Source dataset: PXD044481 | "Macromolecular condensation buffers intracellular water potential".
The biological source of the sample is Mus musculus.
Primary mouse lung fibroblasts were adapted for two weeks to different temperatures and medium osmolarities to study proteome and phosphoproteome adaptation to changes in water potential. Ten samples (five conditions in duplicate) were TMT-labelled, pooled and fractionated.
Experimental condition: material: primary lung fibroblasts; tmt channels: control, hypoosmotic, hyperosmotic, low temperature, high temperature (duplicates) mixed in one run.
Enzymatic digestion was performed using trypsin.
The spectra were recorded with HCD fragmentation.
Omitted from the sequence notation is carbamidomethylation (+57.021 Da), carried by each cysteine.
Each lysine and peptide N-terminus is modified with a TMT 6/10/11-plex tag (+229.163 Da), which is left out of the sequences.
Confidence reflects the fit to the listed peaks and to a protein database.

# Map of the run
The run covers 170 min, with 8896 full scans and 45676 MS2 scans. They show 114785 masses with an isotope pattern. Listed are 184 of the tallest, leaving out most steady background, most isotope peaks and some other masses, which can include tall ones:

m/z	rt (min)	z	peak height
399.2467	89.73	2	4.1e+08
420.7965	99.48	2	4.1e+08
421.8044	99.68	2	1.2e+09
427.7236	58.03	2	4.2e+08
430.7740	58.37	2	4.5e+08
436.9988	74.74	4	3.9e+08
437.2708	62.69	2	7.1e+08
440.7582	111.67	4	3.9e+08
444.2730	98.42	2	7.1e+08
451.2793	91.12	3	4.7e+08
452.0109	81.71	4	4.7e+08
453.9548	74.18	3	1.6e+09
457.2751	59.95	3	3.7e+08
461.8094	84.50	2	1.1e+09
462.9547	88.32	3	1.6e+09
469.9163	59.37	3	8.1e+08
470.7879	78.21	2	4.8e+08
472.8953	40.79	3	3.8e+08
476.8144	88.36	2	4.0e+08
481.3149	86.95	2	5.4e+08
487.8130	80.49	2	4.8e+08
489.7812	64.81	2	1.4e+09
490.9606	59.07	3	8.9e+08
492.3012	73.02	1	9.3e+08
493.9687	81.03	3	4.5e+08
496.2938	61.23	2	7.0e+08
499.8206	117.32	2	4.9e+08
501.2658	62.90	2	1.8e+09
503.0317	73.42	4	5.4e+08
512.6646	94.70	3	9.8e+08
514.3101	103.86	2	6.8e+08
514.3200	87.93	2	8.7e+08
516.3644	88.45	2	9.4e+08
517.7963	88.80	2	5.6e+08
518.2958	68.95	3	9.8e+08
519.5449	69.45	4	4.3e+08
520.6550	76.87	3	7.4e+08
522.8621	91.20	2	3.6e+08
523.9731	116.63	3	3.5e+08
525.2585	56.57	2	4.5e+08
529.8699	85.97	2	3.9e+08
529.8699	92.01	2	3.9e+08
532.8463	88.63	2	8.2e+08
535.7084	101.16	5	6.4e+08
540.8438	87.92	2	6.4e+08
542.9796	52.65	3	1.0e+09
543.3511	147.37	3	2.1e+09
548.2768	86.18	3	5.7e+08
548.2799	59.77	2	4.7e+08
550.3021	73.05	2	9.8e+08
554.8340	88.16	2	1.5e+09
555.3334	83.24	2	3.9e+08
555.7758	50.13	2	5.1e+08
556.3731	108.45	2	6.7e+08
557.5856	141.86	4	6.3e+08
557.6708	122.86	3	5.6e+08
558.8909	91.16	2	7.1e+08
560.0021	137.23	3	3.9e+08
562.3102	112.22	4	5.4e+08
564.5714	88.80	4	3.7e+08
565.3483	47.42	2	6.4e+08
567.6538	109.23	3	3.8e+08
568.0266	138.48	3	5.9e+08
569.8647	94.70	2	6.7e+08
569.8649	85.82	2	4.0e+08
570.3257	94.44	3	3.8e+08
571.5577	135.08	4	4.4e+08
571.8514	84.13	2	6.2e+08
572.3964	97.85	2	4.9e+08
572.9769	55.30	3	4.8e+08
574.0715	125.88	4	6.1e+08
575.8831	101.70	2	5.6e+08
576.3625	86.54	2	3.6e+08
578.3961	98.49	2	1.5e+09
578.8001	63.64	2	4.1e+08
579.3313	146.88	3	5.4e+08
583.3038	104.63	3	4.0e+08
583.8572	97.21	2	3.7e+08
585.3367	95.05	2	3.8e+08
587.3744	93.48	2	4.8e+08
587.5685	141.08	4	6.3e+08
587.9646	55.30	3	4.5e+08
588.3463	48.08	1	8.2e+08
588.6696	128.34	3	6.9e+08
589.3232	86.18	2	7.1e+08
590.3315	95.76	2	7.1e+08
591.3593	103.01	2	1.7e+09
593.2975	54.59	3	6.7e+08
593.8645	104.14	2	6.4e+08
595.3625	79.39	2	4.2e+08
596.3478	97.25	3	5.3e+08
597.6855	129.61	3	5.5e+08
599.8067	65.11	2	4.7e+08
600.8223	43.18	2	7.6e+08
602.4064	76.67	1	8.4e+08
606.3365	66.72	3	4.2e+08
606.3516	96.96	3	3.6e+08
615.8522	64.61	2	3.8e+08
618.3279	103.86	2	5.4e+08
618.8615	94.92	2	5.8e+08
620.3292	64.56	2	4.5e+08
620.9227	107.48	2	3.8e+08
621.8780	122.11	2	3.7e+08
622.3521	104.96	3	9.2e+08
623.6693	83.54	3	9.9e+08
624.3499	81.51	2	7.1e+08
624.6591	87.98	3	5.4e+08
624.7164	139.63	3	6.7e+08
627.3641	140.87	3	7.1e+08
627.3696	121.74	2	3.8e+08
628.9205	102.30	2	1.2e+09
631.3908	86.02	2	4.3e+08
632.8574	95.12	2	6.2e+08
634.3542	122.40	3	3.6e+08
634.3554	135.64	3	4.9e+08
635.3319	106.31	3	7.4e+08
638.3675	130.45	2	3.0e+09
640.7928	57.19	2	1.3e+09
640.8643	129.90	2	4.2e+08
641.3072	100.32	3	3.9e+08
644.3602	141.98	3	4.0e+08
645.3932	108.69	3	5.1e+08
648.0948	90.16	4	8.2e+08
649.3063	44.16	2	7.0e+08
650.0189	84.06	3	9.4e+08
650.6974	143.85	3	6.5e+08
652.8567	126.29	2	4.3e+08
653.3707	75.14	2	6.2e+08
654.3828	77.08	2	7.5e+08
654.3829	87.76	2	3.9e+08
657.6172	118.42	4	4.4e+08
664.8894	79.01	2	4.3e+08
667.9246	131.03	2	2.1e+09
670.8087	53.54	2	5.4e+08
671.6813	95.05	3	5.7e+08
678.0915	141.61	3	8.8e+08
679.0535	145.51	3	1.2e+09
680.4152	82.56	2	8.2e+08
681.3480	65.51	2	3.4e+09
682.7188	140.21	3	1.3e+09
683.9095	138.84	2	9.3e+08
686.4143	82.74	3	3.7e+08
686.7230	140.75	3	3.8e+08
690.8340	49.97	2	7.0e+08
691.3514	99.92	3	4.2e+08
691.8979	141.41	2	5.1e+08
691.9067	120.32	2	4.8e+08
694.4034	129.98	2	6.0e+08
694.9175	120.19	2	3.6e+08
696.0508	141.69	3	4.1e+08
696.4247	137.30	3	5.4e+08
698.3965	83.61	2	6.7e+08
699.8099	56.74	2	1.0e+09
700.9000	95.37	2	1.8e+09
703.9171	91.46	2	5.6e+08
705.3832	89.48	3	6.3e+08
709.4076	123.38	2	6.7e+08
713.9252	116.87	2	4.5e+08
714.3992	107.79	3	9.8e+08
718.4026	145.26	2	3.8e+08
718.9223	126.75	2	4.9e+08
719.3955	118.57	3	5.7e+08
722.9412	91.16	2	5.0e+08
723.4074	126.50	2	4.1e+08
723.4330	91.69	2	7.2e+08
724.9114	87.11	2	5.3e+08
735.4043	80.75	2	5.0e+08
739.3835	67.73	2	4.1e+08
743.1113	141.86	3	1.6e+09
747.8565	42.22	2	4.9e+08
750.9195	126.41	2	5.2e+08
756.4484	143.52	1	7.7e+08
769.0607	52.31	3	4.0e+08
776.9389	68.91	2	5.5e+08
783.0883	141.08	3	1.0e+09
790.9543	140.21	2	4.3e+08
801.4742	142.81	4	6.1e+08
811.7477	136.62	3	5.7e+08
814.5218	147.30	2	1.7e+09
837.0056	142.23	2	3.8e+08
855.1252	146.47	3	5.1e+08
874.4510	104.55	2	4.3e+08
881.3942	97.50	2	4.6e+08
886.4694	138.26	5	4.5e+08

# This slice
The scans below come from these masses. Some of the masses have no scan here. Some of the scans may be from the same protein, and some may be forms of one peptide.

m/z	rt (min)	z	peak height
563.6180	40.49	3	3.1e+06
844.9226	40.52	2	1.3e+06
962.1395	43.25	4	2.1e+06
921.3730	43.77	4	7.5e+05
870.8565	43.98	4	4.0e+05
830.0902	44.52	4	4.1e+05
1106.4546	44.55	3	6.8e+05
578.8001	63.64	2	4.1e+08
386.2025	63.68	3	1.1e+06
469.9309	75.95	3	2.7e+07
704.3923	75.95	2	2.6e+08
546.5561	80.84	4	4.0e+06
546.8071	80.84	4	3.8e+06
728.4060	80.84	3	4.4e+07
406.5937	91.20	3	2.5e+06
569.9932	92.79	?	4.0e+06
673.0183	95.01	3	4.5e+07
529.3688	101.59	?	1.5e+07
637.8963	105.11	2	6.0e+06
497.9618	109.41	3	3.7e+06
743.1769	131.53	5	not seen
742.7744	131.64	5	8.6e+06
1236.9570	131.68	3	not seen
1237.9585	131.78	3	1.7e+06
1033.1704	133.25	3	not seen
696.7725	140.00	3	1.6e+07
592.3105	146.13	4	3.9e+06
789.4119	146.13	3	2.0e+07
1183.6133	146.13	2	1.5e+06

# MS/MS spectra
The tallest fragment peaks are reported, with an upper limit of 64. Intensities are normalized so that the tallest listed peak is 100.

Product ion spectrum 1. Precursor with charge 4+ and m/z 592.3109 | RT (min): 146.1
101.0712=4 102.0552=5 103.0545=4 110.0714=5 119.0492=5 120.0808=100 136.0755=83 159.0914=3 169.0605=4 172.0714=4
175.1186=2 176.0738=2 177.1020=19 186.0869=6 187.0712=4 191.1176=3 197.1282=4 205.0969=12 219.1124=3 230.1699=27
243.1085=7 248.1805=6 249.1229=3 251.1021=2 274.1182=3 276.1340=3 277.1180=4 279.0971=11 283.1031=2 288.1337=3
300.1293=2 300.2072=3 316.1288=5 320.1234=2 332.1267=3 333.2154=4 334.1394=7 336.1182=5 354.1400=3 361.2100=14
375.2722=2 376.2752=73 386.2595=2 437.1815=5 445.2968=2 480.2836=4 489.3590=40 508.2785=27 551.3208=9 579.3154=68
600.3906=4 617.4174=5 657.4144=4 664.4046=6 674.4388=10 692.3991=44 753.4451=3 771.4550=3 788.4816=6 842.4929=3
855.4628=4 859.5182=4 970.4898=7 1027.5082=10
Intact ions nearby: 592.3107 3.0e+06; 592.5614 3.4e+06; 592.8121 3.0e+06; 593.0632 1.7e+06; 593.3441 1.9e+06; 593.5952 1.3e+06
Explained peaks: y1+ 376.2752, y2+ 489.3590, y3+ 617.4174, y4+ 674.4388, y5+ 788.4816, y6+ 859.5182, b1+ 361.2100, b2+ 508.2785, b3+ 579.3154, b4+ 692.3991, b5+ 855.4628, b6+ 970.4898, b7+ 1027.5082, y3-NH3+ 600.3906, y4-NH3+ 657.4144, y5-NH3+ 771.4550, y6-NH3+ 842.4929, a1+ 333.2154, a2+ 480.2836, a3+ 551.3208, a4+ 664.4046, int(EG-H2O) 169.0605, int(NG) 172.0714, int(GF-CO) 177.1020, int(AN) 186.0869, int(EG) 187.0712, int(FA-CO) 191.1176, int(GF) 205.0969, int(FA) 219.1124, int(ANG) 243.1085, int(FE-CO) 249.1229, int(YD-CO) 251.1021, int(GFA) 276.1340, int(FE) 277.1180, int(YD) 279.0971, int(NGQ) 300.1293, int(GFE-H2O) 316.1288, int(DGF) 320.1234, int(GFE) 334.1394, int(YDG) 336.1182, imm. Q 101.0712, imm. E 102.0552, imm. F 120.0808, imm. Y 136.0755, intact tag 230.1699
Best hit: MFAIYDGFEGFANGQIK
P(correct): 99%
Protein: ATP-dependent 6-phosphofructokinase, platelet type (Pfkp, Q9WUA3)

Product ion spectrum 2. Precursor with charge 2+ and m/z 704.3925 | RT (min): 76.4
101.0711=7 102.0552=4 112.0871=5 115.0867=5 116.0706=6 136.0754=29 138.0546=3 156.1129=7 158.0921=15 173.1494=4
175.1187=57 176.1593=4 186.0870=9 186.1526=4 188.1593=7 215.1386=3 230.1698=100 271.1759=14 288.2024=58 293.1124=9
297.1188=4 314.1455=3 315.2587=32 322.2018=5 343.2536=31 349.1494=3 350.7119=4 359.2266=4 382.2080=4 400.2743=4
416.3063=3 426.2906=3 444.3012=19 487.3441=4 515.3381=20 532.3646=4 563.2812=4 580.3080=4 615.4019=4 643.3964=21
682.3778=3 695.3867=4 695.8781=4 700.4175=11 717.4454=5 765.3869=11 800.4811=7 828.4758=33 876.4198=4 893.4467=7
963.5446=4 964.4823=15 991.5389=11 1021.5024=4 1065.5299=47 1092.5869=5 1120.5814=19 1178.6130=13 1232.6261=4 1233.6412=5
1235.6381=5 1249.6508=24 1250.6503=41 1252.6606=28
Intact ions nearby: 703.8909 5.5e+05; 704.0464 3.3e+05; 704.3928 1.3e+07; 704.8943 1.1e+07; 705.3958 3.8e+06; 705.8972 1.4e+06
Explained peaks: y1+ 175.1187, y2+ 288.2024, y4+ 580.3080, y6+ 765.3869, y7+ 893.4467, y8+ 964.4823, y9+ 1065.5299, b1+ 343.2536, b2+ 444.3012, b3+ 515.3381, b4+ 643.3964, b5+ 700.4175, b6+ 828.4758, b7+ 991.5389, b8+ 1120.5814, y1-NH3+ 158.0921, y2-NH3+ 271.1759, y4-NH3+ 563.2812, y7-NH3+ 876.4198, b2-H2O+ 426.2906, a1+ 315.2587, a2+ 416.3063, a3+ 487.3441, a4+ 615.4019, a6+ 800.4811, a7+ 963.5446, a8+ 1092.5869, precursor-H2O++ 695.3867, precursor-NH3++ 695.8781, int(QG) 186.0870, int(YE) 293.1124, int(QGQ) 314.1455, int(GQY) 349.1494, imm. Q 101.0711, imm. E 102.0552, imm. R-NH3 112.0871, imm. Y 136.0754, intact tag 230.1698
Best hit: ITAQGQYELR
P(correct): 99%
Protein: Tenascin (Tnc, Q80YX1)

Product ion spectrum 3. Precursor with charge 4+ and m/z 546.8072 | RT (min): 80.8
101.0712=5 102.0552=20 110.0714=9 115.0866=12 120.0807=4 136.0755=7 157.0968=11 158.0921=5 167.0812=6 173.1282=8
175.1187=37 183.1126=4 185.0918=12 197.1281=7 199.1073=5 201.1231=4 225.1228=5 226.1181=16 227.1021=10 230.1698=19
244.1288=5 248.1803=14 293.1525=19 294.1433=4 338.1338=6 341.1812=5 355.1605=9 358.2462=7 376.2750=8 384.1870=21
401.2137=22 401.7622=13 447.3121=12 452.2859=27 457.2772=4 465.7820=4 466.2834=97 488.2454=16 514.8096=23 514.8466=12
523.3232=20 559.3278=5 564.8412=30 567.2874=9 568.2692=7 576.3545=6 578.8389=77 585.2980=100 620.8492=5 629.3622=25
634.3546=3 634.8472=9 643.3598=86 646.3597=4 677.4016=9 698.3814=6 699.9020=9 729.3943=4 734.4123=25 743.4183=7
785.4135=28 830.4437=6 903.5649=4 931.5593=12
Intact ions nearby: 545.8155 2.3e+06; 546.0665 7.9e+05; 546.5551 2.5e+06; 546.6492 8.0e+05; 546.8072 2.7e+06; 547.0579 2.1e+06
Explained peaks: y1+ 175.1187, y3+ 401.2137, y4+ 488.2454, y5+ 585.2980, y5++ 293.1525, y6+ 698.3814, y7+ 785.4135, b2++ 358.2462, b3++ 401.7622, b4+ 931.5593, b4++ 466.2834, b5++ 514.8096, b6++ 578.8389, b7++ 643.3598, b8++ 699.9020, b9++ 743.4183, y1-NH3+ 158.0921, y3-NH3+ 384.1870, y5-H2O+ 567.2874, y5-NH3+ 568.2692, y6-NH3++ 341.1812, b4-H2O++ 457.2772, b7-H2O++ 634.3546, b7-NH3++ 634.8472, b9-H2O++ 734.4123, a4+ 903.5649, int(PS-CO) 157.0968, int(PS-H2O) 167.0812, int(IS-CO) 173.1282, int(IS-H2O) 183.1126, int(PS) 185.0918, int(EP-CO) 199.1073, int(IS) 201.1231, int(PQ) 226.1181, int(EP) 227.1021, int(EPQ) 355.1605, imm. Q 101.0712, imm. E 102.0552, intact tag 230.1698
Best hit: KQSEPQEISLPSPER at M+1
P(correct): 99%
Protein: Tenascin (Tnc, Q80YX1)

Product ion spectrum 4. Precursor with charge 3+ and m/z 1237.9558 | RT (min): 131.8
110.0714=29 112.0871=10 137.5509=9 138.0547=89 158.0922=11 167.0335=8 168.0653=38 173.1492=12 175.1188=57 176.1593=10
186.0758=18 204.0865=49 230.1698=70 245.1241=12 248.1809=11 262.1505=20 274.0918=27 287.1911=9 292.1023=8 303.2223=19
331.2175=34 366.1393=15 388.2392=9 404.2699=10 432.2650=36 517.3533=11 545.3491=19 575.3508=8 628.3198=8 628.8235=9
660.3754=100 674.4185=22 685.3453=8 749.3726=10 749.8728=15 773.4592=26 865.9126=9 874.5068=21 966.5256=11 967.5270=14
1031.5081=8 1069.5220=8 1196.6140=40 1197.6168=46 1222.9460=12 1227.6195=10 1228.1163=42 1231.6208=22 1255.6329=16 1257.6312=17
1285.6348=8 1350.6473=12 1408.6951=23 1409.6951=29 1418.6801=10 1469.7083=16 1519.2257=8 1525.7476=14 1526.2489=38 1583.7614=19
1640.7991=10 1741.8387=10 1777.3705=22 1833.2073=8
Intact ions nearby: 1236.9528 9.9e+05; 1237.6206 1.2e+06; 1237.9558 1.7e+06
Explained peaks: y1+ 175.1188, y2+ 262.1505, y5+ 575.3508, y6+ 674.4185, y8+ 966.5256, y10+ 1196.6140, y12+ 1408.6951, y21++ 1228.1163, y24++ 1418.6801, y26++ 1525.7476, b1+ 331.2175, b2+ 432.2650, b3+ 545.3491, b4+ 660.3754, b5+ 773.4592, b6+ 874.5068, b9+ 1255.6329, b9++ 628.3198, b10++ 685.3453, b11++ 749.3726, y1-NH3+ 158.0922, y2-NH3+ 245.1241, b13-NH3++ 865.9126, a1+ 303.2223, a2+ 404.2699, a3+ 517.3533, imm. H 110.0714, imm. R-NH3 112.0871, intact tag 230.1698, b9++ isotope 628.8235, b11++ isotope 749.8728, y8+ isotope 967.5270, y10+ isotope 1197.6168, y12+ isotope 1409.6951, y26++ isotope 1526.2489
Best hit: TTIDLTHEDNQYSIGN(deam)LRPDTEYEVSLISR at M+2
P(correct): 50%
Alternative assignments: TTIDLTHEDNQ(deam)YSIGNLRPDTEYEVSLISR at M+2, 25%; TTIDLTHEDNQYSIGNLRPDTEYEVSLISR at M+3, 10%; TTIDLTHEDN(deam)QYSIGNLRPDTEYEVSLISR at M+2, 5%
Protein: Tenascin (Tnc, Q80YX1)

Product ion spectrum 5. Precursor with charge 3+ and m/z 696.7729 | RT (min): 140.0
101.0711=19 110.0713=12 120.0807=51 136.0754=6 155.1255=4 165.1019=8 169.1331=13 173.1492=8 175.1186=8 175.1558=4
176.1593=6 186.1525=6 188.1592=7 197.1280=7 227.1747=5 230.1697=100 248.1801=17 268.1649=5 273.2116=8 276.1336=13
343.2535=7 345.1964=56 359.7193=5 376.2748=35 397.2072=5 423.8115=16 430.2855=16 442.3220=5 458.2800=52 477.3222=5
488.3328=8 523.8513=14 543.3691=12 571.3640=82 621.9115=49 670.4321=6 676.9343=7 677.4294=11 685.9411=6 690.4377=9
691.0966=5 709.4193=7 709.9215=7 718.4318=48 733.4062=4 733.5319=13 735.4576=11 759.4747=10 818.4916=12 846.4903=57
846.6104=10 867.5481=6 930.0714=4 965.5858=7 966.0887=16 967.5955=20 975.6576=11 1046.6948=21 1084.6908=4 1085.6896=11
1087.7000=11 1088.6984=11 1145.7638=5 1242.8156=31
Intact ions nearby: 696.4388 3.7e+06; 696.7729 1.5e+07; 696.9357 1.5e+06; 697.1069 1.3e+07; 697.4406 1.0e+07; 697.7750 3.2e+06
Explained peaks: y1+ 376.2748, y2+ 733.5319, y3+ 846.6104, y3++ 423.8115, y4+ 975.6576, y4++ 488.3328, y5+ 1046.6948, y5++ 523.8513, y6+ 1145.7638, y7+ 1242.8156, y7++ 621.9115, y8++ 685.9411, y9++ 759.4747, b1+ 345.1964, b2+ 458.2800, b3+ 571.3640, b4+ 718.4318, b5+ 846.4903, y8-H2O++ 676.9343, y8-NH3++ 677.4294, a2+ 430.2855, a3+ 543.3691, a4+ 690.4377, a5+ 818.4916, precursor-NH3+++ 691.0966, int(PV-CO) 169.1331, int(PV) 197.1280, int(LL) 227.1747, int(PVA) 268.1649, int(FQ) 276.1336, int(PVAE) 397.2072, int(PVAELK) 867.5481, imm. Q 101.0711, imm. F 120.0807, intact tag 230.1697
Best hit: DLLFQPVAELKK
P(correct): 99%
Protein: ATP-dependent 6-phosphofructokinase, platelet type (Pfkp, Q9WUA3)

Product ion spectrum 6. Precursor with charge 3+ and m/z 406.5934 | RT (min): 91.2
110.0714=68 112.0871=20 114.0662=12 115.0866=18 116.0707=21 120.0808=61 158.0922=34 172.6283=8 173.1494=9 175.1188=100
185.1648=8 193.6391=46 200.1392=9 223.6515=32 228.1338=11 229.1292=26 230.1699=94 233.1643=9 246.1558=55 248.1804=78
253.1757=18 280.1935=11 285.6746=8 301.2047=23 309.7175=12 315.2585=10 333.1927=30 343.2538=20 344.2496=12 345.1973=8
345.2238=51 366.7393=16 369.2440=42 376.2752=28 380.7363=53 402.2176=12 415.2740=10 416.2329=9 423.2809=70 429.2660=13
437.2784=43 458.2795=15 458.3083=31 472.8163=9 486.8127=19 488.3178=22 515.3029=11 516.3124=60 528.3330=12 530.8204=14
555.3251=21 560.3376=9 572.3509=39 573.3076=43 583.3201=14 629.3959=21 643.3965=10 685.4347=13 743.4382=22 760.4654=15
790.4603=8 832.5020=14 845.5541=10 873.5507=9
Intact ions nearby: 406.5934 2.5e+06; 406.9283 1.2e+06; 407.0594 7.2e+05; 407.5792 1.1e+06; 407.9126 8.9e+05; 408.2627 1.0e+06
Explained peaks: y1+ 175.1188, y2+ 246.1558, y3+ 345.2238, y4+ 458.3083, y5+ 572.3509, y6+ 685.4347, y7+ 832.5020, b1++ 193.6391, b4+ 760.4654, b4++ 380.7363, b5+ 873.5507, b5++ 437.2784, b6++ 486.8127, y1-NH3+ 158.0922, y2-NH3+ 229.1292, y5-NH3+ 555.3251, b2-NH3+ 516.3124, b3-NH3+ 629.3959, b4-NH3+ 743.4382, a5+ 845.5541, int(IN-CO) 200.1392, int(IN) 228.1338, imm. R-NH3 112.0871, imm. F 120.0808, intact tag 230.1699
Best hit: RFINLVAR
P(correct): 99%
Protein: Sorting nexin-8 (Snx8, Q8CFD4)

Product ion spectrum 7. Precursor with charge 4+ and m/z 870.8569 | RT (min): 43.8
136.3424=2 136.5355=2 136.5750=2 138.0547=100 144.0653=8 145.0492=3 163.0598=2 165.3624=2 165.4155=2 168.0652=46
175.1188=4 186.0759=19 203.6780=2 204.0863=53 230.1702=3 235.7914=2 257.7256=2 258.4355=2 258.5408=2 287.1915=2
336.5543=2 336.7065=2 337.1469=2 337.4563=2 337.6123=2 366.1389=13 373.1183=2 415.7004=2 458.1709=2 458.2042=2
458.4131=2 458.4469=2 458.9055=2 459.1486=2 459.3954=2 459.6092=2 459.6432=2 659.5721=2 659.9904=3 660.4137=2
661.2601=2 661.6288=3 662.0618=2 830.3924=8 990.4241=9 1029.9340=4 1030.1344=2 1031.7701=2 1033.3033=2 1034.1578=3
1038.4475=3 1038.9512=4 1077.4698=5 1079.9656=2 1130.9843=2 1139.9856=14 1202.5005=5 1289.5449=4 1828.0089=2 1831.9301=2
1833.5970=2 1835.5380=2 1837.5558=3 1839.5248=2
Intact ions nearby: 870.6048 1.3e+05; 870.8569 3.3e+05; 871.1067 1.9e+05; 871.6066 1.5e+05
Explained peaks: y1+ 175.1188, y7+ 830.3924, y7++ 415.7004, y8+ 990.4241, y10+ 1202.5005, b1+ 287.1915, oxonium HexNAc fragment 138.0547, oxonium HexNAc fragment 144.0653, oxonium HexNAc-2H2O 168.0652, oxonium HexNAc-H2O 186.0759, oxonium HexNAc 204.0863, oxonium HexHexNAc 366.1389, Y0++ 1038.4475, Y1++ 1139.9856, int(PDC) 373.1183, intact tag 230.1702, Y0++ isotope 1038.9512
Best hit: GPNCSEPDCPGNCNLR carrying about 1404 Da of N-glycan of unsettled composition, taking the precursor as the M+1 isotope peak
P(correct): 90%
Protein: Tenascin (Tnc, Q80YX1)

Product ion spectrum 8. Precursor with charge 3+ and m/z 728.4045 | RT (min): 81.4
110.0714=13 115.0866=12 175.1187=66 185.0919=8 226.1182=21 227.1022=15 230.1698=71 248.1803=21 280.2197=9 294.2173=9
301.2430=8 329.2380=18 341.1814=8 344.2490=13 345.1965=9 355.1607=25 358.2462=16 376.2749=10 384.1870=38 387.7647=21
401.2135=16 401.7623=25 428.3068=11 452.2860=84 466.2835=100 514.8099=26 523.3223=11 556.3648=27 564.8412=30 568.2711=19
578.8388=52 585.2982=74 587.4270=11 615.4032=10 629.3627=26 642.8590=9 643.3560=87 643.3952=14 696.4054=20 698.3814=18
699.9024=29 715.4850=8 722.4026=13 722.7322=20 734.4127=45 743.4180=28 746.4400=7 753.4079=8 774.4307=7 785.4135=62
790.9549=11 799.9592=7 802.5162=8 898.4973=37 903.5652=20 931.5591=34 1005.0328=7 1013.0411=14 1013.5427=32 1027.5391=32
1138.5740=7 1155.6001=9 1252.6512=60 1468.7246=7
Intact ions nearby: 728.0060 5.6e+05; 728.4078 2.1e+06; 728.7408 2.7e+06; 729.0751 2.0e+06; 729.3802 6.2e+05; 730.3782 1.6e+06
Explained peaks: y1+ 175.1187, y3+ 401.2135, y5+ 585.2982, y6+ 698.3814, y7+ 785.4135, y8+ 898.4973, y9+ 1027.5391, y10+ 1155.6001, y11+ 1252.6512, y13+ 1468.7246, b1+ 587.4270, b1++ 294.2173, b2+ 715.4850, b2++ 358.2462, b3+ 802.5162, b3++ 401.7623, b4+ 931.5591, b4++ 466.2835, b5++ 514.8099, b6++ 578.8388, b7++ 643.3560, b8++ 699.9024, b9++ 743.4180, b10++ 799.9592, y3-NH3+ 384.1870, y5-NH3+ 568.2711, y6-NH3++ 341.1814, y10-NH3+ 1138.5740, b9-H2O++ 734.4127, b10-H2O++ 790.9549, a4+ 903.5652, precursor-H2O+++ 722.4026, precursor-NH3+++ 722.7322, int(PS) 185.0919, int(PQ) 226.1182, int(EP) 227.1022, int(EPQ) 355.1607, intact tag 230.1698
Best hit: KQSEPQEISLPSPER
P(correct): 99%
Protein: Tenascin (Tnc, Q80YX1)

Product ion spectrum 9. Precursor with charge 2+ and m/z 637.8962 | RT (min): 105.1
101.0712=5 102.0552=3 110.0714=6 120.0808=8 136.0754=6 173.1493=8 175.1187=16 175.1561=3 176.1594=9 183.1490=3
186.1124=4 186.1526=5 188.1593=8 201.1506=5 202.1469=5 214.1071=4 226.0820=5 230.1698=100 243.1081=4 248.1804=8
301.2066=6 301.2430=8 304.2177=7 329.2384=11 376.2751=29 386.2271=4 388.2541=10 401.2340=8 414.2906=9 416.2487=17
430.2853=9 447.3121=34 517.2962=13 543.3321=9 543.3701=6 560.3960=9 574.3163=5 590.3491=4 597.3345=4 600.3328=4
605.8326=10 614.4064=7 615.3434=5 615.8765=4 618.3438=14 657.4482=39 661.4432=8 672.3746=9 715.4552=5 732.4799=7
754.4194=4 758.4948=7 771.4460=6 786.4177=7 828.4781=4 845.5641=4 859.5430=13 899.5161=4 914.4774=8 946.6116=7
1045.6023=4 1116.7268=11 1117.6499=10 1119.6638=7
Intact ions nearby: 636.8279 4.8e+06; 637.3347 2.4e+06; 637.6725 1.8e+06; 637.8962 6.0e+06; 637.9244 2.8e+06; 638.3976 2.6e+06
Explained peaks: y1+ 376.2751, y2+ 447.3121, y3+ 560.3960, y4+ 657.4482, y5+ 758.4948, y6+ 859.5430, b1+ 416.2487, b2+ 517.2962, b3+ 618.3438, b5+ 828.4781, b6+ 899.5161, y2-NH3+ 430.2853, y3-NH3+ 543.3701, b3-H2O+ 600.3328, a1+ 388.2541, a3+ 590.3491, intact tag 230.1698
Best hit: WTTPLAK
P(correct): 99%
Protein: Tenascin (Tnc, Q80YX1)

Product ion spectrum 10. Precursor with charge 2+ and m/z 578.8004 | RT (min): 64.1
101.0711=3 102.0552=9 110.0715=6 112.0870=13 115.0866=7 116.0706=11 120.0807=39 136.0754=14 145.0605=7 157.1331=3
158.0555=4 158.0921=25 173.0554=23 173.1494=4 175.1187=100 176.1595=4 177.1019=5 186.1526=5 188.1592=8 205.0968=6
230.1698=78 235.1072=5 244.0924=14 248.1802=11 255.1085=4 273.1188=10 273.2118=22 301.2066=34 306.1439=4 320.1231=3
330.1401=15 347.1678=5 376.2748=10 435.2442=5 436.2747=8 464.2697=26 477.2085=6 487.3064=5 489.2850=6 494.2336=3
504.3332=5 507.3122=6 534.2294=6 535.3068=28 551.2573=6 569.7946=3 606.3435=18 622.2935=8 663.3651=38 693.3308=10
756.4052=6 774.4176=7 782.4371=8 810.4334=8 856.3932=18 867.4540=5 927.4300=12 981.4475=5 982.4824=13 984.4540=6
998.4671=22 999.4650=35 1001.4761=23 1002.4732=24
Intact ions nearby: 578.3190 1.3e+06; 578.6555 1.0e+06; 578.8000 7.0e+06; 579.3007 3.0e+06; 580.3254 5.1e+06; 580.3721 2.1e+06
Explained peaks: y1+ 175.1187, y3+ 347.1678, y4+ 494.2336, y5+ 551.2573, y6+ 622.2935, y7+ 693.3308, y8+ 856.3932, b1+ 301.2066, b2+ 464.2697, b3+ 535.3068, b4+ 606.3435, b5+ 663.3651, b6+ 810.4334, b7+ 867.4540, b8+ 982.4824, y1-NH3+ 158.0921, y2-NH3+ 273.1188, y3-NH3+ 330.1401, y4-NH3+ 477.2085, y5-NH3+ 534.2294, a1+ 273.2118, a2+ 436.2747, a3+ 507.3122, a6+ 782.4371, precursor-H2O++ 569.7946, int(GD-CO) 145.0605, int(GD) 173.0554, int(GF-CO) 177.1019, int(GF) 205.0968, int(YA) 235.1072, int(YAA) 306.1439, int(FGD) 320.1231, imm. R-NH3 112.0870, imm. F 120.0807, imm. Y 136.0754, intact tag 230.1698
Best hit: AYAAGFGDR
P(correct): 99%
Protein: Tenascin (Tnc, Q80YX1)

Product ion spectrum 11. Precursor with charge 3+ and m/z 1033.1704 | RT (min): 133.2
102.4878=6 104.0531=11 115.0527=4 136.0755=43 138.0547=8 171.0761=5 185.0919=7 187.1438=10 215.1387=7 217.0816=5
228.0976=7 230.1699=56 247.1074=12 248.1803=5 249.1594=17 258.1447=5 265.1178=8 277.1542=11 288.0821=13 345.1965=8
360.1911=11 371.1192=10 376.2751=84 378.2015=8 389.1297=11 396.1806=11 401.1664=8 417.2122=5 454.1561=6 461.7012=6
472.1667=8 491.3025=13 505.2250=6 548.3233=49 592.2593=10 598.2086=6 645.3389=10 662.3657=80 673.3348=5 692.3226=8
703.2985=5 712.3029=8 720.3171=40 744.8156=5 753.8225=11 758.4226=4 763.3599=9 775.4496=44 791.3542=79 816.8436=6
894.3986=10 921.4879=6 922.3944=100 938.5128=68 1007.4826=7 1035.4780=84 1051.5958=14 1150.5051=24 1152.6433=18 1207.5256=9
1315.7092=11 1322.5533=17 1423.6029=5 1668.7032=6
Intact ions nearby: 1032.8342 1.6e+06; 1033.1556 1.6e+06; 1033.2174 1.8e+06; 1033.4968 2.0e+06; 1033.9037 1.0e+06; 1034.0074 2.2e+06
Explained peaks: y1+ 376.2751, y2+ 491.3025, y3+ 548.3233, y4+ 662.3657, y5+ 775.4496, y6+ 938.5128, y7+ 1051.5958, y8+ 1152.6433, y9+ 1315.7092, b1+ 345.1965, b2+ 505.2250, b3+ 592.2593, b4+ 720.3171, b5+ 791.3542, b6+ 922.3944, b7+ 1035.4780, b8+ 1150.5051, b9+ 1207.5256, b10+ 1322.5533, b11+ 1423.6029, b14+ 1668.7032, y4-NH3+ 645.3389, y5-NH3+ 758.4226, y6-NH3+ 921.4879, a4+ 692.3226, a5+ 763.3599, a6+ 894.3986, a7+ 1007.4826, int(TI-CO) 187.1438, int(TI) 215.1387, int(DT) 217.0816, int(YT-H2O) 247.1074, int(LY-CO) 249.1594, int(SGL) 258.1447, int(YT) 265.1178, int(LY) 277.1542, int(N(deam)GD) 288.0821, int(LYT-H2O) 360.1911, int(LYT) 378.2015, int(N(deam)GDT) 389.1297, int(LN(deam)GD) 401.1664, imm. M 104.0531, imm. Y 136.0755, intact tag 230.1699
Best hit: DCSQAMLN(deam)GDTTSGLYTIYINGDK at M+1
P(correct): 90%
Protein: Tenascin (Tnc, Q80YX1)

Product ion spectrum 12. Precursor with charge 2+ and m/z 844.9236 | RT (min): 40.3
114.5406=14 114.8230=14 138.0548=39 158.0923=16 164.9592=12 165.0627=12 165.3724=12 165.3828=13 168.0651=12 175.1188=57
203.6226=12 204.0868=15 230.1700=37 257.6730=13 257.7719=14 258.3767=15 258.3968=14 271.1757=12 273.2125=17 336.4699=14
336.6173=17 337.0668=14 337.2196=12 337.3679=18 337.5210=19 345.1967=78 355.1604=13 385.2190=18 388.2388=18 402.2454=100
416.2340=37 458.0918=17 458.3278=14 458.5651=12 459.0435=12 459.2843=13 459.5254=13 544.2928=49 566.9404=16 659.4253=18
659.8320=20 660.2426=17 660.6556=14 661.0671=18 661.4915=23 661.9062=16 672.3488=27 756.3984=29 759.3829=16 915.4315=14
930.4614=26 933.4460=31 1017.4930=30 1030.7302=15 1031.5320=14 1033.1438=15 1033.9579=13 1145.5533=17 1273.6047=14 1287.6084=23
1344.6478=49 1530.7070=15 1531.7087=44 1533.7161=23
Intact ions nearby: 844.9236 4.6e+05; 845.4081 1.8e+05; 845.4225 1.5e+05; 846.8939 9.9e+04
Explained peaks: y1+ 175.1188, y3+ 402.2454, y7+ 756.3984, y9+ 930.4614, y10+ 1017.4930, y11+ 1145.5533, y12+ 1273.6047, y13+ 1344.6478, b1+ 345.1967, b2+ 416.2340, b3+ 544.2928, b4+ 672.3488, b5+ 759.3829, b7+ 933.4460, b11+ 1287.6084, y1-NH3+ 158.0923, y2-NH3+ 271.1757, y3-NH3+ 385.2190, b7-H2O+ 915.4315, a2+ 388.2388, int(PAAD) 355.1604, intact tag 230.1700
Best hit: DAQQSSSPAADNLR
P(correct): 99%
Protein: Ubiquitin conjugation factor E4 (Ube4a, G3X9Y5)

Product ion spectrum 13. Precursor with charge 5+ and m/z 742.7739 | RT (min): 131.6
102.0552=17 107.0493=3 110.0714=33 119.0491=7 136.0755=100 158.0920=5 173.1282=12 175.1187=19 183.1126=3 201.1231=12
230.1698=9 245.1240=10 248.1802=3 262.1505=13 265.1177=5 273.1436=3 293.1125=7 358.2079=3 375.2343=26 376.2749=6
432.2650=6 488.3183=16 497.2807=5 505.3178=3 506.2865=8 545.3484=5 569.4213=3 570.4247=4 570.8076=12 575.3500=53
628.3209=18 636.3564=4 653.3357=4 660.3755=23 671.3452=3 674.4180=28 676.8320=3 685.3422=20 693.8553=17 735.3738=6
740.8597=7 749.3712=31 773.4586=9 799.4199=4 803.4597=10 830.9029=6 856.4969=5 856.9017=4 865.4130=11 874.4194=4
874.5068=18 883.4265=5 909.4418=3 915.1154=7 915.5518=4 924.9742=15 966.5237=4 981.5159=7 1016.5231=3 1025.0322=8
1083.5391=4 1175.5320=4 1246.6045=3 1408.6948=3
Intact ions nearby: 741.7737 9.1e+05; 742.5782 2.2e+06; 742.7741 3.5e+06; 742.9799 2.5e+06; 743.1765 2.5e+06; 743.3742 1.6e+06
Explained peaks: y1+ 175.1187, y2+ 262.1505, y3+ 375.2343, y4+ 488.3183, y5+ 575.3500, y6+ 674.4180, y7+ 803.4597, y8+ 966.5237, y12+ 1408.6948, y16++ 924.9742, y17++ 981.5159, y18++ 1025.0322, b2+ 432.2650, b3+ 545.3484, b4+ 660.3755, b5+ 773.4586, b6+ 874.5068, b7++ 506.2865, b8++ 570.8076, b9++ 628.3209, b10++ 685.3422, b11++ 749.3712, b12++ 830.9029, b13++ 874.4194, b22+++ 915.1154, y1-NH3+ 158.0920, y2-NH3+ 245.1240, y3-NH3+ 358.2079, y18-NH3++ 1016.5231, b6-H2O+ 856.4969, b7-H2O++ 497.2807, b10-NH3++ 676.8320, b11-NH3++ 740.8597, b13-H2O++ 865.4130, int(SI-CO) 173.1282, int(SI-H2O) 183.1126, int(SI) 201.1231, int(EY-CO) 265.1177, int(EY) 293.1125, imm. E 102.0552, imm. H 110.0714, imm. Y 136.0755, intact tag 230.1698
Best hit: TTIDLTHEDNQYSIGNLRPDTEYEVSLISR at M+1
P(correct): 99%
Protein: Tenascin (Tnc, Q80YX1)

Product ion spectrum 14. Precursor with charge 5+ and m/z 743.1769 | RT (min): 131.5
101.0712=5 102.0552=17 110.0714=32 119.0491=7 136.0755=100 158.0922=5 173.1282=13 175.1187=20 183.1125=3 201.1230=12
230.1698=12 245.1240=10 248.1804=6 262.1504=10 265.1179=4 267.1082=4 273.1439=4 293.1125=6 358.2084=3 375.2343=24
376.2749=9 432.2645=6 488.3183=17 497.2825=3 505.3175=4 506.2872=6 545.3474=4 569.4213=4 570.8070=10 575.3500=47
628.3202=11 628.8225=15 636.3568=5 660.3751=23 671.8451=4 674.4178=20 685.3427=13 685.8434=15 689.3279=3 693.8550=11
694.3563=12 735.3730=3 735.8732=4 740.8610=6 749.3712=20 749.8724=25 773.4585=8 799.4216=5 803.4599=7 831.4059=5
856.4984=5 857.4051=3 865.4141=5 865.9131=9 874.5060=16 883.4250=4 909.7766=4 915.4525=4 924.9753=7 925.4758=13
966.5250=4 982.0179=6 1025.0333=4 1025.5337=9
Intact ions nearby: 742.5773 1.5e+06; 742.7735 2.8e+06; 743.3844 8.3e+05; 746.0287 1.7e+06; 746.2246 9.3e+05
Explained peaks: y1+ 175.1187, y2+ 262.1504, y3+ 375.2343, y4+ 488.3183, y5+ 575.3500, y6+ 674.4178, y7+ 803.4599, y8+ 966.5250, y16++ 924.9753, y18++ 1025.0333, b2+ 432.2645, b3+ 545.3474, b4+ 660.3751, b5+ 773.4585, b6+ 874.5060, b7++ 506.2872, b8++ 570.8070, b9++ 628.3202, b10++ 685.3427, b11++ 749.3712, y1-NH3+ 158.0922, y2-NH3+ 245.1240, y3-NH3+ 358.2084, b6-H2O+ 856.4984, b7-H2O++ 497.2825, b11-NH3++ 740.8610, b13-H2O++ 865.4141, b13-NH3++ 865.9131, int(SI-CO) 173.1282, int(SI-H2O) 183.1125, int(SI) 201.1230, int(EY-CO) 265.1179, int(HE) 267.1082, int(EY) 293.1125, imm. Q 101.0712, imm. E 102.0552, imm. H 110.0714, imm. Y 136.0755, intact tag 230.1698, b9++ isotope 628.8225, b10++ isotope 685.8434, b11++ isotope 749.8724, y16++ isotope 925.4758, y18++ isotope 1025.5337
Best hit: TTIDLTHEDNQYSIGNLRPDTEYEVSLISR at M+3
P(correct): 95%
Protein: Tenascin (Tnc, Q80YX1)

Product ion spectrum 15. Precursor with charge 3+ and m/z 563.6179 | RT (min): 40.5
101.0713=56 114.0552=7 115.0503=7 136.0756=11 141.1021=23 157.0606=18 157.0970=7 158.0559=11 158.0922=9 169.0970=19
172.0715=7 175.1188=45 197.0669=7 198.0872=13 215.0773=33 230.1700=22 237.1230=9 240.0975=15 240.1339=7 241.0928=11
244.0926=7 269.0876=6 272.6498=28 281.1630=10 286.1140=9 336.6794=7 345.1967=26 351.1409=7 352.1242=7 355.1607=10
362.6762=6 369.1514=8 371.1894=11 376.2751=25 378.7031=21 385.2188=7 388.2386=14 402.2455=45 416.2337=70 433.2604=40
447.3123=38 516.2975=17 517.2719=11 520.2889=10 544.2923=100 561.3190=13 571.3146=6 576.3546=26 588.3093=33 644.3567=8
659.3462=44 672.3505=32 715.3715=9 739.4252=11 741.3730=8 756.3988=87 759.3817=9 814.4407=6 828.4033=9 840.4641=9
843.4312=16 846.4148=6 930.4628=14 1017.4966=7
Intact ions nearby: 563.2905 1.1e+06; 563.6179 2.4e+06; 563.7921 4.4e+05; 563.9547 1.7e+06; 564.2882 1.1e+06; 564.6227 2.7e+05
Same neutral mass as scan 12, in a different charge state and at about the same time. Shared peaks include scan 12's b3+, b4+, b5+, y1+, y3+, y7+, y9+ and y10+.
Explained peaks: y1+ 175.1188, y3+ 402.2455, y4+ 517.2719, y5+ 588.3093, y6+ 659.3462, y7+ 756.3988, y7++ 378.7031, y8+ 843.4312, y9+ 930.4628, y10+ 1017.4966, b1+ 345.1967, b2+ 416.2337, b3+ 544.2923, b4+ 672.3505, b5+ 759.3817, b6+ 846.4148, y1-NH3+ 158.0922, y3-NH3+ 385.2188, b5-H2O+ 741.3730, b6-H2O+ 828.4033, a2+ 388.2386, a3+ 516.2975, a4+ 644.3567, int(PA-CO) 141.1021, int(PA) 169.0970, int(PAA) 240.1339, int(PAAD) 355.1607, imm. Q 101.0713, intact tag 230.1700
Best hit: DAQQSSSPAADNLR
P(correct): 99%
Protein: Ubiquitin conjugation factor E4 (Ube4a, G3X9Y5)

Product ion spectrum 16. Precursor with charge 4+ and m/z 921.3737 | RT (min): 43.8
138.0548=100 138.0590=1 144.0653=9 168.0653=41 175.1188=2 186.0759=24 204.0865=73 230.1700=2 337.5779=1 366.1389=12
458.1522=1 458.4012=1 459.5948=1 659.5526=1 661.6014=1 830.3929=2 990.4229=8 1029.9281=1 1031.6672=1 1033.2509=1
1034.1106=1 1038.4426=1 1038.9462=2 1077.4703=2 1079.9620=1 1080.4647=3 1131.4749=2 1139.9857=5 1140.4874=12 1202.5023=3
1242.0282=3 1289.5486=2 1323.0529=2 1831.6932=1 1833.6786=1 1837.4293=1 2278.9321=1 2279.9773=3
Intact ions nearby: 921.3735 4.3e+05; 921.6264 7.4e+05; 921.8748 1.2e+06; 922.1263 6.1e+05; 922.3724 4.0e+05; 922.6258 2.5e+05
Explained peaks: y1+ 175.1188, y7+ 830.3929, y8+ 990.4229, y10+ 1202.5023, oxonium HexNAc fragment 138.0548, oxonium HexNAc fragment 144.0653, oxonium HexNAc-2H2O 168.0653, oxonium HexNAc-H2O 186.0759, oxonium HexNAc 204.0865, oxonium HexHexNAc 366.1389, Y0++ 1038.4426, Y1++ 1139.9857, Y1+ 2278.9321, intact tag 230.1700, Y0++ isotope 1038.9462, Y1++ isotope 1140.4874
Best hit: GPNCSEPDCPGNCNLR plus an N-glycan near 1607 Da; its composition is open
P(correct): 90%
Protein: Tenascin (Tnc, Q80YX1)

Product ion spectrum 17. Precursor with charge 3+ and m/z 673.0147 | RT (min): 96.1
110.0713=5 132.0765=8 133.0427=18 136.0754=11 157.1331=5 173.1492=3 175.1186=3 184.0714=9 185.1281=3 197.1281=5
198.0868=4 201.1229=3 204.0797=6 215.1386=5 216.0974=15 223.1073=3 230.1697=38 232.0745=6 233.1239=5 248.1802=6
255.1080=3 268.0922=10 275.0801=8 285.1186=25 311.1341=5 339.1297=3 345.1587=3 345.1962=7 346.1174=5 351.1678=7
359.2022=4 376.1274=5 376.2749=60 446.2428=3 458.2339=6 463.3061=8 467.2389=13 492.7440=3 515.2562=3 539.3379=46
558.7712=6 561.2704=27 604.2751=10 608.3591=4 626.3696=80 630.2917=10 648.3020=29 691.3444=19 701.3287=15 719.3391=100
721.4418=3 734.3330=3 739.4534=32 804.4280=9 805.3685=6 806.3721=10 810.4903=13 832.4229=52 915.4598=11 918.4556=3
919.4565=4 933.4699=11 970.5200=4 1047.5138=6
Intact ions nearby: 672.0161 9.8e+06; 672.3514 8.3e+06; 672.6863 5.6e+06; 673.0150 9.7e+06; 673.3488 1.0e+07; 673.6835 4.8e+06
Explained peaks: y1+ 376.2749, y2+ 539.3379, y3+ 626.3696, y4+ 739.4534, y5+ 810.4903, y6+ 970.5200, b1+ 345.1962, b2+ 446.2428, b3+ 561.2704, b4+ 648.3020, b5+ 719.3391, b6+ 832.4229, b7+ 933.4699, b8+ 1047.5138, y3-H2O+ 608.3591, y4-H2O+ 721.4418, b4-H2O+ 630.2917, b5-H2O+ 701.3287, b7-H2O+ 915.4598, a5+ 691.3444, a6+ 804.4280, int(AI-CO) 157.1331, int(AI) 185.1281, int(IT-H2O) 197.1281, int(TN-H2O) 198.0868, int(LS) 201.1229, int(CA-CO) 204.0797, int(IT) 215.1386, int(TN) 216.0974, int(CA) 232.0745, int(NC) 275.0801, int(CAL) 345.1587, int(NCA) 346.1174, int(TNC) 376.1274, imm. C(cam) 133.0427, imm. Y 136.0754, intact tag 230.1697
Best hit: DTDSAITNCALSYK
P(correct): 99%
Protein: Tenascin (Tnc, Q80YX1)

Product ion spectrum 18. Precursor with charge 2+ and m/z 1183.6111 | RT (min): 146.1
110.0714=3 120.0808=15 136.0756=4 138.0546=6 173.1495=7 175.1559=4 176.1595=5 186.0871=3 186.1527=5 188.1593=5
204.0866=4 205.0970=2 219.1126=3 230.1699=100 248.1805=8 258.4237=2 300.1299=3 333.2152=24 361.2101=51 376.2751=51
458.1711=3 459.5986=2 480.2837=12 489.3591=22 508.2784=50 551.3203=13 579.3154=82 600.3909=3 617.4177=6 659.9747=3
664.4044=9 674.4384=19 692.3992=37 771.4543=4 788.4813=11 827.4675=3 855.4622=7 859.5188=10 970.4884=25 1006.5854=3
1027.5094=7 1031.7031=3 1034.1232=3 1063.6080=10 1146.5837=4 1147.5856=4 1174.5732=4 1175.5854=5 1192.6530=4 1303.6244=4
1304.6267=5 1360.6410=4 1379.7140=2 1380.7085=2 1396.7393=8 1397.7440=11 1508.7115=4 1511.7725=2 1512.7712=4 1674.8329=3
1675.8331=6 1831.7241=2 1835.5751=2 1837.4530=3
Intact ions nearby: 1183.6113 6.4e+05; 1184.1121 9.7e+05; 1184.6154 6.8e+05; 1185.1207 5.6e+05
Same neutral mass as scan 1, in a different charge state and at about the same time. Shared peaks include scan 1's b6+, b7+, y1+, y2+, y3+, y4+, y5+ and y6+.
Explained peaks: y1+ 376.2751, y2+ 489.3591, y3+ 617.4177, y4+ 674.4384, y5+ 788.4813, y6+ 859.5188, y7+ 1006.5854, y8+ 1063.6080, y9+ 1192.6530, y11+ 1396.7393, y12+ 1511.7725, y13+ 1674.8329, b1+ 361.2101, b2+ 508.2784, b3+ 579.3154, b4+ 692.3992, b5+ 855.4622, b6+ 970.4884, b7+ 1027.5094, b8+ 1174.5732, b9+ 1303.6244, b10+ 1360.6410, y3-NH3+ 600.3909, y5-NH3+ 771.4543, y11-NH3+ 1379.7140, a1+ 333.2152, a2+ 480.2837, a3+ 551.3203, a4+ 664.4044, a5+ 827.4675, a8+ 1146.5837, int(AN) 186.0871, int(GF) 205.0970, int(FA) 219.1126, int(NGQ) 300.1299, imm. F 120.0808, imm. Y 136.0756, intact tag 230.1699, a8+ isotope 1147.5856, b8+ isotope 1175.5854, b9+ isotope 1304.6267, y11-NH3+ isotope 1380.7085, y11+ isotope 1397.7440, y12+ isotope 1512.7712, y13+ isotope 1675.8331
Best hit: MFAIYDGFEGFANGQIK
P(correct): 99%
Protein: ATP-dependent 6-phosphofructokinase, platelet type (Pfkp, Q9WUA3)

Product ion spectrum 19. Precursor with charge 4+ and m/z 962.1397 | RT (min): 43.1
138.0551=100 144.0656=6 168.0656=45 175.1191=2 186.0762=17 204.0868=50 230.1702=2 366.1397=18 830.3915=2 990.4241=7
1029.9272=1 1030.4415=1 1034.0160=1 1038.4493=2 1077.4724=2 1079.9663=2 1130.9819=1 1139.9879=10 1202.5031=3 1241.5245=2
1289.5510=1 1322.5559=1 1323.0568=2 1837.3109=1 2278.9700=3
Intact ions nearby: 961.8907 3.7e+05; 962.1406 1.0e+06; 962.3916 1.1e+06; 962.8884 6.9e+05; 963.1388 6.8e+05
Explained peaks: y1+ 175.1191, y7+ 830.3915, y8+ 990.4241, y10+ 1202.5031, oxonium HexNAc fragment 138.0551, oxonium HexNAc fragment 144.0656, oxonium HexNAc-2H2O 168.0656, oxonium HexNAc-H2O 186.0762, oxonium HexNAc 204.0868, oxonium HexHexNAc 366.1397, Y0++ 1038.4493, Y1++ 1139.9879, Y2++ 1241.5245, Y3++ 1322.5559, Y1+ 2278.9700, intact tag 230.1702, Y3++ isotope 1323.0568
Best hit: GPNCSEPDCPGNCNLR with an N-glycan of about 1769 Da, composition not settled, taking the precursor as the M+1 isotope peak
P(correct): 90%
Protein: Tenascin (Tnc, Q80YX1)

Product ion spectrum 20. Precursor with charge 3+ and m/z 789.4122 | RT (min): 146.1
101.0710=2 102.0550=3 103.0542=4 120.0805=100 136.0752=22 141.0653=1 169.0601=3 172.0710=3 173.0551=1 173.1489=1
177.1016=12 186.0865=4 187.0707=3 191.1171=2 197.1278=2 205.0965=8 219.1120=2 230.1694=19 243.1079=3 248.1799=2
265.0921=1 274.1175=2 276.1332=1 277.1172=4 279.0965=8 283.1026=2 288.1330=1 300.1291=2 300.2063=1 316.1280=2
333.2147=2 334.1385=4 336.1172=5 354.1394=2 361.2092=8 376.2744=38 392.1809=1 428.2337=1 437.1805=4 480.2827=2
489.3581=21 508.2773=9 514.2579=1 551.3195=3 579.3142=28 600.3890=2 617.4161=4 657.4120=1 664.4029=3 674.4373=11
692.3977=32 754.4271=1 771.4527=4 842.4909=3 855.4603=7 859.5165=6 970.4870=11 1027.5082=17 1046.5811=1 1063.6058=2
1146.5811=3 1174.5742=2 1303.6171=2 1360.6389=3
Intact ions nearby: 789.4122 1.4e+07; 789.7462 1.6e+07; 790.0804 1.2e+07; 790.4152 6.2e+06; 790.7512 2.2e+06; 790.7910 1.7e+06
The same neutral mass as scan 1, in a different charge state and at about the same time. Recurring here: that scan's b5+, b6+, b7+, y1+, y2+, y3+, y4+ and y6+.
Explained peaks: y1+ 376.2744, y2+ 489.3581, y3+ 617.4161, y4+ 674.4373, y6+ 859.5165, y8+ 1063.6058, b1+ 361.2092, b2+ 508.2773, b3+ 579.3142, b4+ 692.3977, b5+ 855.4603, b6+ 970.4870, b7+ 1027.5082, b8+ 1174.5742, b9+ 1303.6171, b10+ 1360.6389, y3-NH3+ 600.3890, y4-NH3+ 657.4120, y5-NH3+ 771.4527, y6-NH3+ 842.4909, y8-NH3+ 1046.5811, a1+ 333.2147, a2+ 480.2827, a3+ 551.3195, a4+ 664.4029, a8+ 1146.5811, int(EG-H2O) 169.0601, int(NG) 172.0710, int(DG) 173.0551, int(GF-CO) 177.1016, int(AN) 186.0865, int(EG) 187.0707, int(FA-CO) 191.1171, int(GF) 205.0965, int(FA) 219.1120, int(ANG) 243.1079, int(GFA) 276.1332, int(FE) 277.1172, int(YD) 279.0965, int(NGQ) 300.1291, int(GFE-H2O) 316.1280, int(GFE) 334.1385, int(YDG) 336.1172, int(IYD) 392.1809, imm. Q 101.0710, imm. E 102.0550, imm. F 120.0805, imm. Y 136.0752, intact tag 230.1694
Best hit: MFAIYDGFEGFANGQIK
P(correct): 99%
Protein: ATP-dependent 6-phosphofructokinase, platelet type (Pfkp, Q9WUA3)

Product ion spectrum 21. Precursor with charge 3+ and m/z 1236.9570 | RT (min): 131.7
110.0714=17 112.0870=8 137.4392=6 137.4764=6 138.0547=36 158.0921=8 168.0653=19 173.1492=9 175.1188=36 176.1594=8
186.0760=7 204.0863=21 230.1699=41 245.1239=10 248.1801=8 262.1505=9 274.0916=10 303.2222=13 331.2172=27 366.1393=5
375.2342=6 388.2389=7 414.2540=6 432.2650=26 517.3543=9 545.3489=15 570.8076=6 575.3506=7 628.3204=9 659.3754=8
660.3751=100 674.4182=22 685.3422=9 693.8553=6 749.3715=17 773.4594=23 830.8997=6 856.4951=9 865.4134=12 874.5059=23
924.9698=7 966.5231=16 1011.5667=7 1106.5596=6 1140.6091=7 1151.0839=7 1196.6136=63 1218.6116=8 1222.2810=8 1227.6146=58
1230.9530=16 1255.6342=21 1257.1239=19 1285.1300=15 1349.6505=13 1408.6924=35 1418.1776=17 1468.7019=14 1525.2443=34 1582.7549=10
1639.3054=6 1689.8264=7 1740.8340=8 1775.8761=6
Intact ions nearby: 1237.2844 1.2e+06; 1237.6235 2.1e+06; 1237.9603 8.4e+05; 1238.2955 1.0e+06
Explained peaks: y1+ 175.1188, y2+ 262.1505, y3+ 375.2342, y5+ 575.3506, y6+ 674.4182, y8+ 966.5231, y10+ 1196.6136, y12+ 1408.6924, y16++ 924.9698, y19++ 1106.5596, y21++ 1227.6146, y22++ 1285.1300, y23++ 1349.6505, y24++ 1418.1776, y25++ 1468.7019, y26++ 1525.2443, y27++ 1582.7549, y28++ 1639.3054, y29++ 1689.8264, b1+ 331.2172, b2+ 432.2650, b3+ 545.3489, b4+ 660.3751, b5+ 773.4594, b6+ 874.5059, b7+ 1011.5667, b8+ 1140.6091, b8++ 570.8076, b9+ 1255.6342, b9++ 628.3204, b10++ 685.3422, b11++ 749.3715, b12++ 830.8997, b18++ 1151.0839, b20++ 1257.1239, y1-NH3+ 158.0921, y2-NH3+ 245.1239, y21-H2O++ 1218.6116, b2-H2O+ 414.2540, b6-H2O+ 856.4951, b13-H2O++ 865.4134, a1+ 303.2222, a3+ 517.3543, precursor-H2O+++ 1230.9530, imm. H 110.0714, imm. R-NH3 112.0870, intact tag 230.1699
Best hit: TTIDLTHEDNQYSIGNLRPDTEYEVSLISR
P(correct): 99%
Protein: Tenascin (Tnc, Q80YX1)

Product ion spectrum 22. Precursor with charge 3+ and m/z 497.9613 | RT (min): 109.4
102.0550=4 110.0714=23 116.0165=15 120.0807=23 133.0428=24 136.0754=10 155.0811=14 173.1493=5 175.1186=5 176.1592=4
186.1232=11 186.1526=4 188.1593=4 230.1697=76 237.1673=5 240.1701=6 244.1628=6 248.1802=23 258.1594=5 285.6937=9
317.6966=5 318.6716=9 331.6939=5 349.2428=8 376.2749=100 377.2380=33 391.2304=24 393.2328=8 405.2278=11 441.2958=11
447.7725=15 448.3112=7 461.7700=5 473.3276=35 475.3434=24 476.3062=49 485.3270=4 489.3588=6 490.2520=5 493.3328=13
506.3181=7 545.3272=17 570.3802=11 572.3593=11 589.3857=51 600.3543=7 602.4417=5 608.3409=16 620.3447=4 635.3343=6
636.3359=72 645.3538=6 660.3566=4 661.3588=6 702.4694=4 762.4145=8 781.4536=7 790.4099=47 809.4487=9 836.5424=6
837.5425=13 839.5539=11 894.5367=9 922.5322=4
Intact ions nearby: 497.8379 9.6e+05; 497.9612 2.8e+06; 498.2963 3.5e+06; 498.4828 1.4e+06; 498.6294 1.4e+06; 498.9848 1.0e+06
Explained peaks: y1+ 376.2749, y2+ 475.3434, y3+ 589.3857, y4+ 702.4694, b1+ 377.2380, b2+ 476.3062, b3+ 636.3359, b5+ 790.4099, y3-NH3+ 572.3593, a1+ 349.2428, a2+ 448.3112, a3+ 608.3409, a5+ 762.4145, int(PG) 155.0811, imm. F 120.0807, imm. C(cam) 133.0428, intact tag 230.1697
Best hit: FVCPGINVK
P(correct): 99%
Protein: Glucocorticoid modulatory element-binding protein 1 (Gmeb1, Q9JL60) (or a close relative)

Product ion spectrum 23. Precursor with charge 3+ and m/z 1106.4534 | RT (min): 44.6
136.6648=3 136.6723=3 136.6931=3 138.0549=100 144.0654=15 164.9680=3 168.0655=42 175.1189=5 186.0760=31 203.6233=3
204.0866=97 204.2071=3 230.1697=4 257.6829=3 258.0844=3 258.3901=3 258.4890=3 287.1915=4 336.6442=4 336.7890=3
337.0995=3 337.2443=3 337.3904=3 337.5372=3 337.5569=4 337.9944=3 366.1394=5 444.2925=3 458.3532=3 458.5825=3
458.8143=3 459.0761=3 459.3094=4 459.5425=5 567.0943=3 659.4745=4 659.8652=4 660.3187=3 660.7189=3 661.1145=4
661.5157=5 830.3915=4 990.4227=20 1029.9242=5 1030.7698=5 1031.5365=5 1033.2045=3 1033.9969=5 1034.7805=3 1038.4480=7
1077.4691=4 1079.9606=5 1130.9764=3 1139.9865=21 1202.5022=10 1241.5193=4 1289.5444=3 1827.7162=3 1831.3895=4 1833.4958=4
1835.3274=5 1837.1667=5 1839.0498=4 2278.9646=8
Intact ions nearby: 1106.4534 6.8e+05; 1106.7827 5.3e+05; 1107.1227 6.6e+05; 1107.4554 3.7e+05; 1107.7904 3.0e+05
Explained peaks: y1+ 175.1189, y7+ 830.3915, y8+ 990.4227, y10+ 1202.5022, b1+ 287.1915, oxonium HexNAc fragment 138.0549, oxonium HexNAc fragment 144.0654, oxonium HexNAc-2H2O 168.0655, oxonium HexNAc-H2O 186.0760, oxonium HexNAc 204.0866, oxonium HexHexNAc 366.1394, Y0++ 1038.4480, Y1++ 1139.9865, Y2++ 1241.5193, Y1+ 2278.9646, intact tag 230.1697
Best hit: GPNCSEPDCPGNCNLR plus an N-glycan near 1241 Da; its composition is open
P(correct): 90%
Protein: Tenascin (Tnc, Q80YX1)

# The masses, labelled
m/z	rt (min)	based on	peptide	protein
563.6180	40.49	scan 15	DAQQSSSPAADNLR	Ube4a
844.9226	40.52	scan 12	DAQQSSSPAADNLR	Ube4a
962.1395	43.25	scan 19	GPNCSEPDCPGNCNLR, glycosylated (about 1769 Da of glycan, composition uncertain), taking the precursor as the M+1 isotope peak	Tnc
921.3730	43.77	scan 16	GPNCSEPDCPGNCNLR carrying about 1607 Da of N-glycan of unsettled composition	Tnc
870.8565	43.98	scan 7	GPNCSEPDCPGNCNLR plus an N-glycan near 1404 Da; its composition is open, taking the precursor as the M+1 isotope peak	Tnc
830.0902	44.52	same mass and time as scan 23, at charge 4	GPNCSEPDCPGNCNLR plus an N-glycan near 1241 Da; its composition is open	Tnc
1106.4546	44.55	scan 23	GPNCSEPDCPGNCNLR plus an N-glycan near 1241 Da; its composition is open	Tnc
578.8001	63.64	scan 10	AYAAGFGDR	Tnc
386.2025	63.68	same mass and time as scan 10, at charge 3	AYAAGFGDR	Tnc
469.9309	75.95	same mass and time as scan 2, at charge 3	ITAQGQYELR	Tnc
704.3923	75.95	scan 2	ITAQGQYELR	Tnc
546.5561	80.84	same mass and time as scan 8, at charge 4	KQSEPQEISLPSPER	Tnc
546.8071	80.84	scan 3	KQSEPQEISLPSPER at M+1	Tnc
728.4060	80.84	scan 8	KQSEPQEISLPSPER	Tnc
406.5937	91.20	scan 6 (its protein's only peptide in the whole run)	RFINLVAR	Snx8 (rests on one peptide)
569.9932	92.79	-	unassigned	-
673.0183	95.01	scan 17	DTDSAITNCALSYK	Tnc
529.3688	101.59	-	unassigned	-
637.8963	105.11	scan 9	WTTPLAK	Tnc
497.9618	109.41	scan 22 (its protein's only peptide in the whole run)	FVCPGINVK	Gmeb1 (or a close relative) (rests on one peptide)
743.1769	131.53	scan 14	TTIDLTHEDNQYSIGNLRPDTEYEVSLISR at M+3	Tnc
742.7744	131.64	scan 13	TTIDLTHEDNQYSIGNLRPDTEYEVSLISR at M+1	Tnc
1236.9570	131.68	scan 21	TTIDLTHEDNQYSIGNLRPDTEYEVSLISR	Tnc
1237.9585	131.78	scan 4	TTIDLTHEDNQYSIGN(deam)LRPDTEYEVSLISR at M+2 (uncertain)	Tnc
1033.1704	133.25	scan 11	DCSQAMLN(deam)GDTTSGLYTIYINGDK at M+1	Tnc
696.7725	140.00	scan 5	DLLFQPVAELKK	Pfkp
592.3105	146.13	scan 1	MFAIYDGFEGFANGQIK	Pfkp
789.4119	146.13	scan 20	MFAIYDGFEGFANGQIK	Pfkp
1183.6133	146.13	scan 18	MFAIYDGFEGFANGQIK	Pfkp

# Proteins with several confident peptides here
- Scans 1, 5, 18 and 20: 2 peptides of ATP-dependent 6-phosphofructokinase, platelet type (Pfkp, Q9WUA3). These scans cover residues 442-458 and 725-736 of its 784 residues.
- Scans 2, 3, 4, 7, 8, 9, 10, 11, 13, 14, 16, 17, 19, 21 and 23: 8 peptides of Tenascin (Tnc, Q80YX1). These scans cover residues 182-197, 847-876, 1005-1011, 1568-1582, 1892-1915, 1951-1959, 1973-1982 and 2037-2050 of its 2110 residues.